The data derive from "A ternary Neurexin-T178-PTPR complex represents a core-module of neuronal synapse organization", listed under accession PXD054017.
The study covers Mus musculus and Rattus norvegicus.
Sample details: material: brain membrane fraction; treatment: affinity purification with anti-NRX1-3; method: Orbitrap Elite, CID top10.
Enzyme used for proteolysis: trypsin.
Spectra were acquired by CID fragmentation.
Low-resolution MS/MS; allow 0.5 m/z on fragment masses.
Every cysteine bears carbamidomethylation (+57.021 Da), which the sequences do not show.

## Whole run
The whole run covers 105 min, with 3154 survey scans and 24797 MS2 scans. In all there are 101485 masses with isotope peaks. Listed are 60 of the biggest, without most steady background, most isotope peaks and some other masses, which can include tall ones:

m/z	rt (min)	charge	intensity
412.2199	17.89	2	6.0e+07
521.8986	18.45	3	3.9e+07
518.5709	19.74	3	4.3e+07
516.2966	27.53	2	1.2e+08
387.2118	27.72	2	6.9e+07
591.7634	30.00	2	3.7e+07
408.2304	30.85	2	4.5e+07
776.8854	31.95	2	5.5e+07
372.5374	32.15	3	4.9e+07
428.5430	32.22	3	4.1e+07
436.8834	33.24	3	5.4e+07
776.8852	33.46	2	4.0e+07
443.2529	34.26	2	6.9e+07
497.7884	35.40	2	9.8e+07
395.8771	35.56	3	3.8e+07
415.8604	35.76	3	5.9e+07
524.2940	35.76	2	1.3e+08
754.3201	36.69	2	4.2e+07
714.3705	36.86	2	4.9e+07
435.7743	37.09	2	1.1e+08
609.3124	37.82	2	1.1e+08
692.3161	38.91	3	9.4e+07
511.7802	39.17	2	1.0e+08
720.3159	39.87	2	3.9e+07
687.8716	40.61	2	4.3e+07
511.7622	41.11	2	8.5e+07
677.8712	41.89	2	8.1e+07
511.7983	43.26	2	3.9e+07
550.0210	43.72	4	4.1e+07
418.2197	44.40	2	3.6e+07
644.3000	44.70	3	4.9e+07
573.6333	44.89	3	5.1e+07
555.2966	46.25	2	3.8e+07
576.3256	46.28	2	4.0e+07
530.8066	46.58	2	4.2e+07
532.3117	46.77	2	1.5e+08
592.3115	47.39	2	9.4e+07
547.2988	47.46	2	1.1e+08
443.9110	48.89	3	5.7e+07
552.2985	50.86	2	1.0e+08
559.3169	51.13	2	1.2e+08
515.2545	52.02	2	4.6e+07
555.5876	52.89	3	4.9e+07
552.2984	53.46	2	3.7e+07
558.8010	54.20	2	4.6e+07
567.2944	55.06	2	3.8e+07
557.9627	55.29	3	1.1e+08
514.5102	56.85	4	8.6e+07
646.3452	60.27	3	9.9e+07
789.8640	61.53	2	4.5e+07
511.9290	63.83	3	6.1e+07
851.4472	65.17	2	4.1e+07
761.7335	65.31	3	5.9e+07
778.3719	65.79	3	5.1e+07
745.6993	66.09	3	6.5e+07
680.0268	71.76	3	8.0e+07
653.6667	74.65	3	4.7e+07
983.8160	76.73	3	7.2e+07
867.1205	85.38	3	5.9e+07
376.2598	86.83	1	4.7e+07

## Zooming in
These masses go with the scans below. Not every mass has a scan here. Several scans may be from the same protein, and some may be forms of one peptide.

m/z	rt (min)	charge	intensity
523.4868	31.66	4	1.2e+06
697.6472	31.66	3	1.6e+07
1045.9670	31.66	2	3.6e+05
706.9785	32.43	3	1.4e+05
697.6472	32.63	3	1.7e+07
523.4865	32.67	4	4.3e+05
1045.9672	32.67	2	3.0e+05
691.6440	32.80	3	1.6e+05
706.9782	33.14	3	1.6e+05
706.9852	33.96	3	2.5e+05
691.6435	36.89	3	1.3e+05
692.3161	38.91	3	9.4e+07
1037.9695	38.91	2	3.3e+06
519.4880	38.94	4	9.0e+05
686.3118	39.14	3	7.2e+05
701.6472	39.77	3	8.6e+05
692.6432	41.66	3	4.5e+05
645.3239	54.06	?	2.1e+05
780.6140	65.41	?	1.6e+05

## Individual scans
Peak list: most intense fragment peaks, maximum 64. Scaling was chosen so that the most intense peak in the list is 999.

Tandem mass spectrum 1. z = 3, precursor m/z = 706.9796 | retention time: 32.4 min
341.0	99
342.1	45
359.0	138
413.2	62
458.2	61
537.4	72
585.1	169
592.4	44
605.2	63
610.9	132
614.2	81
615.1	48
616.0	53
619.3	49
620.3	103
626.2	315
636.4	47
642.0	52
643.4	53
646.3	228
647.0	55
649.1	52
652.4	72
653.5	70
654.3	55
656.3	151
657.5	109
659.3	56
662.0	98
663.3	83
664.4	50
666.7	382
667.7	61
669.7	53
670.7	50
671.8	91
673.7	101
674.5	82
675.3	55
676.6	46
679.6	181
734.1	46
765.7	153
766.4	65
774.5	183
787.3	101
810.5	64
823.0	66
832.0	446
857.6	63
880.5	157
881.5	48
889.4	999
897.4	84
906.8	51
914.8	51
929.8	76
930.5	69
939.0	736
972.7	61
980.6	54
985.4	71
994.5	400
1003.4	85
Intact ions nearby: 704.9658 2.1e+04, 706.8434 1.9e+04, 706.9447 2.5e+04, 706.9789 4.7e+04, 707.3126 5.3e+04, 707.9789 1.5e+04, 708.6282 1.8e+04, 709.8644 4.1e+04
Proposed peptide: LT[Formyl]VDDQQAM[Oxidation]TGQMAGDHTR, 65% / [Formyl]-LTVDDQQAM[Oxidation]TGQMAGDHTR, 20%
Source protein: Neurexin-1 (Nrxn1, Q9CS84)
Ions assigned for the first candidate: y3 (413.2); y10^2+ (537.4); y5 (585.1); y11^2+ (610.9); y17^3+ (626.2); y12^2+ (646.3); y6 (656.3); b12^2+ (666.7); y14^2+ (774.5); y7 (787.3); y15^2+ (832.0); y16-H2O^2+ (880.5); y16^2+ (889.4); y8-H2O (897.4); y17^2+ (939.0); y18-H2O^2+ (994.5); y18^2+ (1003.4)

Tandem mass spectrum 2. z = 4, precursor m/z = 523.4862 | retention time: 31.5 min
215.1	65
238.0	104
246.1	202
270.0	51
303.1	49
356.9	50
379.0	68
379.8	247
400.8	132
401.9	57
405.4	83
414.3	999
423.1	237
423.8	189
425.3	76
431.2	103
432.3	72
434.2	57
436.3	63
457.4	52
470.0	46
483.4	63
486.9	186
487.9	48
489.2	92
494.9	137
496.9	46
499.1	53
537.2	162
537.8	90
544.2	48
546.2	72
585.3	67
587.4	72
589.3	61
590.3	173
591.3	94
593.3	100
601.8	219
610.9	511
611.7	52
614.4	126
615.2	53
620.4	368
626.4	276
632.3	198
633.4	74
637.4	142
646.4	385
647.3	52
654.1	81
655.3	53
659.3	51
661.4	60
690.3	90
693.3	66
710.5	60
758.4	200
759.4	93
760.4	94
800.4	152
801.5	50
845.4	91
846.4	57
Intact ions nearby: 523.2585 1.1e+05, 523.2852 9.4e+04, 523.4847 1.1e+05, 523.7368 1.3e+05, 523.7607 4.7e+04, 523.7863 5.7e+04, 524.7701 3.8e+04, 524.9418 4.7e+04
Proposed peptide: LTVDDQQAM[Oxidation]TGQMAGDHTR, 75% / LTVDDQQAMTGQM[Oxidation]AGDHTR, 25%
Source protein: Neurexin-1 (Nrxn1, Q9CS84)
Ions assigned for the first candidate: b2 (215.1); y9^2+ (486.9); y10^2+ (537.2); b5 (544.2); y5 (585.3); y11^2+ (610.9); y17-H2O^3+ (620.4); y17^3+ (626.4); y12^2+ (646.4); y13^2+ (710.5); b7 (800.4); b7 M+1 (801.5)

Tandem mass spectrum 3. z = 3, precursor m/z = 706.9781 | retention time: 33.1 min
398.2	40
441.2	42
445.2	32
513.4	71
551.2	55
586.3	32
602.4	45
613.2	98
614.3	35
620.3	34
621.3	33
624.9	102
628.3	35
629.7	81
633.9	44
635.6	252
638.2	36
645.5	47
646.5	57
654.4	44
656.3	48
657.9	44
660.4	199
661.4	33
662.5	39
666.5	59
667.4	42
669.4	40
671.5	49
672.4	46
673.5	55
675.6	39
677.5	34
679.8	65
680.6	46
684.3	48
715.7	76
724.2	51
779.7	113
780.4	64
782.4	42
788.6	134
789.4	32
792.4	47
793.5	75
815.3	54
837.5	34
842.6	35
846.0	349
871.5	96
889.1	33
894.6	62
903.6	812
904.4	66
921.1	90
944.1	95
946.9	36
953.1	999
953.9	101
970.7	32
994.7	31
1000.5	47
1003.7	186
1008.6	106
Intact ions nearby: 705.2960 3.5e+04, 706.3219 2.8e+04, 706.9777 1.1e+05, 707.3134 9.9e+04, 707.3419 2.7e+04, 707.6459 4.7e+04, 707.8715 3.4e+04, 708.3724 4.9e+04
Proposed peptide: LTVDDQQAM[Oxidation]TGQMAGDHT[Formyl]R, 85%
Source protein: Neurexin-1 (Nrxn1, Q9CS84)
Ions assigned: y3 (441.2); y5 (613.2); y5 M+1 (614.3); y11^2+ (624.9); y17^3+ (635.6); y12^2+ (660.4); y6 (684.3); y14^2+ (788.6); y7 (815.3); y15^2+ (846.0); b8 (871.5); y16^2+ (903.6); y17-H2O^2+ (944.1); y17^2+ (953.1); y18^2+ (1003.7)

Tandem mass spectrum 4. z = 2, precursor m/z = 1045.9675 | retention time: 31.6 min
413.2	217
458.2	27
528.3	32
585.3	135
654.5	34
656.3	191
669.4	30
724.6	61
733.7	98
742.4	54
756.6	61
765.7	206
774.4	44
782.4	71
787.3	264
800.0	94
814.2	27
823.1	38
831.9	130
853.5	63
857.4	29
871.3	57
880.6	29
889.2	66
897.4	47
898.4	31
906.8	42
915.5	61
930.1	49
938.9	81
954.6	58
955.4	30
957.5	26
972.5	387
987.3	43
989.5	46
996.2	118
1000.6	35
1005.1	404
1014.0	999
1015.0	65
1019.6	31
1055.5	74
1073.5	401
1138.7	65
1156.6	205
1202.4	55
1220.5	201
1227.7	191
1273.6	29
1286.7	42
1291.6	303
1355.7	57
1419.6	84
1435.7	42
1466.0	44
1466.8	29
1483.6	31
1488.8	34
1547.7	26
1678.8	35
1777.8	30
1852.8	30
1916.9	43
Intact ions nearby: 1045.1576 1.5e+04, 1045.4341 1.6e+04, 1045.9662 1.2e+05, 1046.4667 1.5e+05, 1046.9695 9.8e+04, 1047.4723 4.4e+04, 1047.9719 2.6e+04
Relative to scan 3, the neutral mass is about 27.99 Da lighter. The peaks in common include scan 3's b8. Shifted by that mass, divided by the ion's charge: that scan's y3 to 413.2, y5 to 585.3, y6 to 656.3, y7 to 787.3, y14^2+ to 774.4.
Proposed peptide: LTVDDQQAM[Oxidation]TGQMAGDHTR, 99%
Source protein: Neurexin-1 (Nrxn1, Q9CS84)
Ions assigned: y3 (413.2); y4 (528.3); y5 (585.3); y6 (656.3); y14-H2O^2+ (765.7); y14^2+ (774.4); b7-H2O (782.4); y7 (787.3); y15^2+ (831.9); b8-H2O (853.5); b8 (871.3); y8-H2O (897.4); y8 (915.5); y17^2+ (938.9); y9-H2O (954.6); y9 (972.5); y18^2+ (989.5); b9-H2O (1000.6); y10-H2O (1055.5); y10 (1073.5); y11 (1220.5); y12-H2O (1273.6); b12-H2O (1286.7); y12 (1291.6); y13 (1419.6); b13 (1435.7); b14-H2O (1488.8); y14 (1547.7); b16 (1678.8); y16 (1777.8); b18 (1916.9)

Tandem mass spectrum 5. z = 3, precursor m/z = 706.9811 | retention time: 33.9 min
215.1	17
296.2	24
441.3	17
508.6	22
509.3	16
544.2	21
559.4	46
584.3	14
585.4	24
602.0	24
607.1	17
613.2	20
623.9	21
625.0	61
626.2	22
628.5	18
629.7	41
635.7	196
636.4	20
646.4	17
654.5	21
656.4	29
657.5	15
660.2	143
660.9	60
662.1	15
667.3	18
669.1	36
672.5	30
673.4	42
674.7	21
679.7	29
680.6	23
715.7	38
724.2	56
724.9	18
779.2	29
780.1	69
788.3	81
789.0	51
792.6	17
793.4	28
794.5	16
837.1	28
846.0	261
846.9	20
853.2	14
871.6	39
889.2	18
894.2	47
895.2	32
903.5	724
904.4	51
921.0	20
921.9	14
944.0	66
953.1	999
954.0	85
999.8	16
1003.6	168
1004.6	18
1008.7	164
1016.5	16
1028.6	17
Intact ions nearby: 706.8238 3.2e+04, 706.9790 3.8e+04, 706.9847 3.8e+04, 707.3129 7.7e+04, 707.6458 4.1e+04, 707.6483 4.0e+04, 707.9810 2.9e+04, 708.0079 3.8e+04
Same precursor as scan 3. A modification may sit on another residue here, which would move the fragments between the two sites. The peaks in common include scan 3's y5, y11^2+, y12^2+, y14^2+, y15^2+, y16^2+, y17^2+ and y18^2+.
Proposed peptide: LTVDDQQAMTGQM[Oxidation]AGDHT[Formyl]R, 80%
Source protein: Neurexin-1 (Nrxn1, Q9CS84), if the peptide is right
Ions assigned: b3-H2O (296.2); b5 (544.2); y10^2+ (559.4); y5 (613.2); y11^2+ (625.0); y17^3+ or b12-H2O^2+ (635.7); y12^2+ (660.2); b6 (672.5); y14^2+ (788.3); y15^2+ (846.0); y16^2+ (903.5); y17^2+ (953.1); y18^2+ (1003.6)

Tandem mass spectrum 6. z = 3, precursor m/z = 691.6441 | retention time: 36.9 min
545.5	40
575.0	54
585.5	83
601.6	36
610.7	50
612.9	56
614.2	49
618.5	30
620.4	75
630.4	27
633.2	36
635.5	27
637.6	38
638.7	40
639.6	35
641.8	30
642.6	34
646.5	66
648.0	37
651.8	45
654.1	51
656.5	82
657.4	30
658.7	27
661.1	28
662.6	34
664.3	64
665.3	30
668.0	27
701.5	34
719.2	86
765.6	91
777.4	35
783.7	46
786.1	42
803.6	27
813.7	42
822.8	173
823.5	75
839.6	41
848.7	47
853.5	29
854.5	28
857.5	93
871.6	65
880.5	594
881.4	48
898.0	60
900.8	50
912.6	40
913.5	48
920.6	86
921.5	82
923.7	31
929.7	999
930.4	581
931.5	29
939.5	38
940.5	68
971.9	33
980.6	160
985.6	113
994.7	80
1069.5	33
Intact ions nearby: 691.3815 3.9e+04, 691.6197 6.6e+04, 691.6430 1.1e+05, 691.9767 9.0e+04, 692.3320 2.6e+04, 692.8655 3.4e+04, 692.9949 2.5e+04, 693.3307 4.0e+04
Proposed peptide: LTVDDQQAMT[Dehydrated]GQM[Oxidation]AGDHTR, 40% / LTVDD[Dehydrated]QQAMTGQM[Oxidation]AGDHTR, 25%
Source protein: Neurexin-1 (Nrxn1, Q9CS84), if the peptide is right
Ions assigned for the first candidate: y5 (585.5); y6 (656.5); y6 M+1 (657.4); y14^2+ (765.6); y7 (803.6); y15^2+ (822.8); y16^2+ (880.5); y17^2+ (929.7); y18^2+ (980.6); b9-NH3 (985.6)

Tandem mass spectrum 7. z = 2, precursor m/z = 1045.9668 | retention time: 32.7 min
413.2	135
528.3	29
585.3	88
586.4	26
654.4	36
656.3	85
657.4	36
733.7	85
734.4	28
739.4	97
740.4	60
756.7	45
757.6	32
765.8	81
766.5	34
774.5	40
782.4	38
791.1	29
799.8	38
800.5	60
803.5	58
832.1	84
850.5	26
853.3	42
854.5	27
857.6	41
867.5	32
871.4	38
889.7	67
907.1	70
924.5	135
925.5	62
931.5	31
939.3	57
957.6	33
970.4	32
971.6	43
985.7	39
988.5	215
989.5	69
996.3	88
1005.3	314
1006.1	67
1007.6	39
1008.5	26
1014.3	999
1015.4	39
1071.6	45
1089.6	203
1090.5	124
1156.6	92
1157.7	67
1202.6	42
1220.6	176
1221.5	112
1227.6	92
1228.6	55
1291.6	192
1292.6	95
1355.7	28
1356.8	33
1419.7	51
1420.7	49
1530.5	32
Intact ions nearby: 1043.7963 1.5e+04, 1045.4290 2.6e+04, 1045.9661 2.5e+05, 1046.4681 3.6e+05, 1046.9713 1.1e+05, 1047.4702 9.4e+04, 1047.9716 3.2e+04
Same precursor as scan 4. A modification may sit on another residue here, which would move the fragments between the two sites. Recurring here: that scan's y4, y5, y6, y11, y12, y13, y14^2+ and y15^2+.
Proposed peptide: LTVDDQQAMTGQM[Oxidation]AGDHTR, 99%
Source protein: Neurexin-1 (Nrxn1, Q9CS84)
Ions assigned: y3 (413.2); y4 (528.3); y5 (585.3); y5 M+1 (586.4); b6-H2O (654.4); y6 (656.3); y6 M+1 (657.4); y14^2+ (774.5); b7-H2O (782.4); b7 (800.5); y7 (803.5); y15^2+ (832.1); b8-H2O (853.3); b8 (871.4); y8 (931.5); y9-H2O (970.4); y9 (988.5); y10-H2O (1071.6); y10 (1089.6); y10 M+1 (1090.5); y11 (1220.6); y11 M+1 (1221.5); y12 (1291.6); y12 M+1 (1292.6); y13 (1419.7); y13 M+1 (1420.7)

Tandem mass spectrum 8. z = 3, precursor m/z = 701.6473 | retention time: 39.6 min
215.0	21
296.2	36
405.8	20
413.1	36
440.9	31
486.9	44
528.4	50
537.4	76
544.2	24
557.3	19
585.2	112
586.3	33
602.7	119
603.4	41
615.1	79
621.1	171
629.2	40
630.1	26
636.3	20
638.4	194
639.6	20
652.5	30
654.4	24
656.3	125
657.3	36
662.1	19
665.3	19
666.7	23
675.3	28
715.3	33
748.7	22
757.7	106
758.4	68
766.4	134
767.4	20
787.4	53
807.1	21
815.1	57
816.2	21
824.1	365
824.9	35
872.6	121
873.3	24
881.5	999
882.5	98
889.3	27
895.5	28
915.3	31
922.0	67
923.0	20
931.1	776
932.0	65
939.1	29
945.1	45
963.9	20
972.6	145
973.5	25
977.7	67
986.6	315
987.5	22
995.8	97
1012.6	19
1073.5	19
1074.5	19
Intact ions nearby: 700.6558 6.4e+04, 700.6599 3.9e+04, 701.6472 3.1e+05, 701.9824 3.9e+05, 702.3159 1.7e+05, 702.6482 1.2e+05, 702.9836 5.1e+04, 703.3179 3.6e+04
Against scan 4, the neutral mass is about 12.00 Da heavier. The peaks in common include that scan's y3, y5, y6, y7, y9 and y10. Moved by the same mass, divided by the ion's charge: that scan's y18^2+ to 995.8.
Proposed peptide: LT[Formyl]VDDQQAMTGQMAGDHTR, 55% / [Formyl]-LTVDDQQAMTGQMAGDHTR, 30%
Source protein: Neurexin-1 (Nrxn1, Q9CS84)
Ions assigned for the first candidate: y3 (413.1); y9^2+ (486.9); y10^2+ (537.4); y5 (585.2); y5 M+1 (586.3); y11^2+ (602.7); y17^3+ (621.1); y12^2+ or y6-H2O (638.4); y6 (656.3); y6 M+1 (657.3); y14-H2O^2+ (757.7); y14^2+ (766.4); y7 (787.4); y15^2+ (824.1); y16-H2O^2+ (872.6); y16^2+ (881.5); y17^2+ (931.1); y9 (972.6); y9 M+1 (973.5); y18-H2O^2+ (986.6); y18^2+ (995.8); y10 (1073.5)

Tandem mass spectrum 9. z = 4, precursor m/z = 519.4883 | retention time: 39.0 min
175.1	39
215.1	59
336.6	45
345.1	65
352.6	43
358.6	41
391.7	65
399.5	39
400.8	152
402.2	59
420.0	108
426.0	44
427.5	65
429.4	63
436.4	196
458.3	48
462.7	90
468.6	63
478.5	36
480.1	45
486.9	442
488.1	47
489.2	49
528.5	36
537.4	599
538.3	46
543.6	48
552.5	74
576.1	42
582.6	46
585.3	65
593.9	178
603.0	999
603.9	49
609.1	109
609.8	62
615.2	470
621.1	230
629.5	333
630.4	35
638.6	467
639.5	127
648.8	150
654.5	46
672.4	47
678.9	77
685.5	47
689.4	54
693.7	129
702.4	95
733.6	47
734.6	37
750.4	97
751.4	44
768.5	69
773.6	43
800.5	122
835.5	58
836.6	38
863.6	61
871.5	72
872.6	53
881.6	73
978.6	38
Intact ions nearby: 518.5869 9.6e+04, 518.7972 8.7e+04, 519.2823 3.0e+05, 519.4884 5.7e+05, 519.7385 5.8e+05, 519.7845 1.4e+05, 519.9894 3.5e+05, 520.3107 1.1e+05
Compared with scan 7, the neutral mass is about 15.99 Da lighter. Recurring here: that scan's b7, b8 and y5.
Proposed peptide: LTVDDQQAMTGQMAGDHTR, 99%
Source protein: Neurexin-1 (Nrxn1, Q9CS84)
Ions assigned: y1 (175.1); b2 (215.1); b7^2+ (400.8); b4 (429.4); b8^2+ (436.4); y13-H2O^3+ (462.7); y9^2+ (486.9); y10^2+ (537.4); y5 (585.3); y11-H2O^2+ (593.9); y11^2+ (603.0); y17-H2O^3+ (615.2); y17^3+ (621.1); y12-H2O^2+ (629.5); y12^2+ (638.6); y18-H2O^3+ (648.8); b6 (672.4); y13-H2O^2+ or y13-NH3^2+ (693.7); y13^2+ (702.4); b7 (800.5); b8 (871.5); y16^2+ (881.6)

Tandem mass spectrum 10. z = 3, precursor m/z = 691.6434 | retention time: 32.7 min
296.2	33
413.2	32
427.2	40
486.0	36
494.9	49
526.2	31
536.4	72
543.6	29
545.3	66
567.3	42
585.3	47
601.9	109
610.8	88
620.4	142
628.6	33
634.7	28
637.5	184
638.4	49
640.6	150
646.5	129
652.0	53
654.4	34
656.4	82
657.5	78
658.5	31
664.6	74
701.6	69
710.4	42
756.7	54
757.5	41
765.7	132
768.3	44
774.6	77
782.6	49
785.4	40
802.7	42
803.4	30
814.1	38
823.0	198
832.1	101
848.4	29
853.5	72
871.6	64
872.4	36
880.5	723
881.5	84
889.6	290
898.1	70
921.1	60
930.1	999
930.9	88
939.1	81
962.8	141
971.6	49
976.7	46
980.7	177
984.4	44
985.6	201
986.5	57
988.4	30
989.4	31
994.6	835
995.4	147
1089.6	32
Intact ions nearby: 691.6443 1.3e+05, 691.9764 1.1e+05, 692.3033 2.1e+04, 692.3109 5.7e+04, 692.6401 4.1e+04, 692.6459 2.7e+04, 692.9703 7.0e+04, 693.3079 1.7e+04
Proposed peptide: unassigned

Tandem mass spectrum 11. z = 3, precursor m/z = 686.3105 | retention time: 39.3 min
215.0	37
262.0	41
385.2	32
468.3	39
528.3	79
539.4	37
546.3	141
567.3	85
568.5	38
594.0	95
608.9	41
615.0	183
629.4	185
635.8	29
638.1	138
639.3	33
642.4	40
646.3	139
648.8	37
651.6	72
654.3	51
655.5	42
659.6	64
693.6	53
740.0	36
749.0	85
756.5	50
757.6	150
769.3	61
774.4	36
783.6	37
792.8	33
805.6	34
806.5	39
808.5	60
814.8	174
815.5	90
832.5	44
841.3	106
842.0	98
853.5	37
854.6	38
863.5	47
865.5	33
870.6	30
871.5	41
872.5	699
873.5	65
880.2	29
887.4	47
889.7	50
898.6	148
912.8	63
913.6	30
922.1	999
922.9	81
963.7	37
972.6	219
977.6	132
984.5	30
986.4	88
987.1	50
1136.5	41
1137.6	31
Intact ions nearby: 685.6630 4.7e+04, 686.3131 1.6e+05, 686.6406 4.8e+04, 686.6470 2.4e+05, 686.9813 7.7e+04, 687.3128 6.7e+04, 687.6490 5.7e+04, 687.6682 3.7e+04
Relative to scan 9, this peptide measures about 18.01 Da lighter. The peaks in common include scan 9's b8. Moved by the same mass, divided by the ion's charge: that scan's y5 to 567.3, y10^2+ to 528.3, y11^2+ to 594.0, y12^2+ to 629.4, y16^2+ to 872.5.
Proposed peptide: LTVDDQQAMTGQMAGD[Dehydrated]HTR, 50% / LTVDDQQAMTGQMAGDHT[Dehydrated]R, 35%
Source protein: Neurexin-1 (Nrxn1, Q9CS84)
Ions assigned for the first candidate: y10^2+ (528.3); y5 (567.3); y11^2+ (594.0); y17^3+ (615.0); y12^2+ (629.4); y6 (638.1); y6 M+1 (639.3); b6-H2O (654.3); y14^2+ (757.6); y7 (769.3); b15^2+ (774.4); y15^2+ (814.8); b8-H2O (853.5); b8 (871.5); y16^2+ (872.5); y17^2+ (922.1); y18^2+ (972.6); b9-H2O (984.5)

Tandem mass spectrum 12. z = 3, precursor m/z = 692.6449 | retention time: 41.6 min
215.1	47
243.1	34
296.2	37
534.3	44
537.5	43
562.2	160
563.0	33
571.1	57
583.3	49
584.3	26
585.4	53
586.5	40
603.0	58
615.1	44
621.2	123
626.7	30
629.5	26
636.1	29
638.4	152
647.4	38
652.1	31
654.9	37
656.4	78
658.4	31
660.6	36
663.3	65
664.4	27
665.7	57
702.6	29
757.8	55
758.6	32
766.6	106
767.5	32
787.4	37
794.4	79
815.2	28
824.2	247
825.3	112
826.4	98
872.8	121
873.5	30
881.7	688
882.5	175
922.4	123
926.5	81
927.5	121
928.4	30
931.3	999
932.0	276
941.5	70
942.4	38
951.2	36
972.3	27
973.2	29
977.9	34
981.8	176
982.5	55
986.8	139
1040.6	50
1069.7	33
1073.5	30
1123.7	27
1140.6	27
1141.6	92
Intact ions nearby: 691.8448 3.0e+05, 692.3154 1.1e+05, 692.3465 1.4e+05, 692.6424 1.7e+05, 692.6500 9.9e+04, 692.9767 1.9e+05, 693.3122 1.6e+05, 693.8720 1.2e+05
Against scan 9, the neutral mass is about 0.99 Da heavier. Shared peaks include scan 9's b2, y5, y10^2+, y11^2+, y12^2+, y16^2+ and y17^3+.
Proposed peptide: LTVDDQQ[Deamidated]AMTGQMAGDHTR, 50% / LTVDDQ[Deamidated]QAMTGQMAGDHTR, 45%
Source protein: Neurexin-1 (Nrxn1, Q9CS84)
Ions assigned for the first candidate: b2 (215.1); b3-H2O (296.2); y10^2+ (537.5); y5 (585.4); y11^2+ (603.0); y17^3+ (621.2); y12^2+ (638.4); y6 (656.4); y7 (787.4); y16-H2O^2+ (872.8); y16^2+ (881.7); y17-H2O^2+ (922.4); y17^2+ (931.3); y9 (972.3); y18^2+ (981.8); y10 (1073.5)

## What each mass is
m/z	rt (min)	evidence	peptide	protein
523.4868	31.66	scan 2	LTVDDQQAM[Oxidation]TGQMAGDHTR (site uncertain)	Nrxn1
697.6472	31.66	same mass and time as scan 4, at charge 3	LTVDDQQAM[Oxidation]TGQMAGDHTR	Nrxn1
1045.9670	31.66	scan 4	LTVDDQQAM[Oxidation]TGQMAGDHTR	Nrxn1
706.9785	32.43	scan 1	LT[Formyl]VDDQQAM[Oxidation]TGQMAGDHTR (site uncertain)	Nrxn1
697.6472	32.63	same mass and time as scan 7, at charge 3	LTVDDQQAMTGQM[Oxidation]AGDHTR	Nrxn1
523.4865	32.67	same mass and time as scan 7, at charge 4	LTVDDQQAMTGQM[Oxidation]AGDHTR	Nrxn1
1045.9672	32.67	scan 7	LTVDDQQAMTGQM[Oxidation]AGDHTR	Nrxn1
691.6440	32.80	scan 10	not assigned	-
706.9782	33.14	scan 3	LTVDDQQAM[Oxidation]TGQMAGDHT[Formyl]R	Nrxn1
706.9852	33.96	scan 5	LTVDDQQAMTGQM[Oxidation]AGDHT[Formyl]R (uncertain)	Nrxn1, if the peptide is right
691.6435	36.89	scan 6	LTVDDQQAMT[Dehydrated]GQM[Oxidation]AGDHTR (only a guess)	Nrxn1, if the peptide is right
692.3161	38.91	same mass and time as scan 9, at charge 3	LTVDDQQAMTGQMAGDHTR	Nrxn1
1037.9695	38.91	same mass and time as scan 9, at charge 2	LTVDDQQAMTGQMAGDHTR	Nrxn1
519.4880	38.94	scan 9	LTVDDQQAMTGQMAGDHTR	Nrxn1
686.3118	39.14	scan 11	LTVDDQQAMTGQMAGD[Dehydrated]HTR (site uncertain)	Nrxn1
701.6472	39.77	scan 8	LT[Formyl]VDDQQAMTGQMAGDHTR (site uncertain)	Nrxn1
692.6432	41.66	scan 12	LTVDDQQ[Deamidated]AMTGQMAGDHTR (site uncertain)	Nrxn1
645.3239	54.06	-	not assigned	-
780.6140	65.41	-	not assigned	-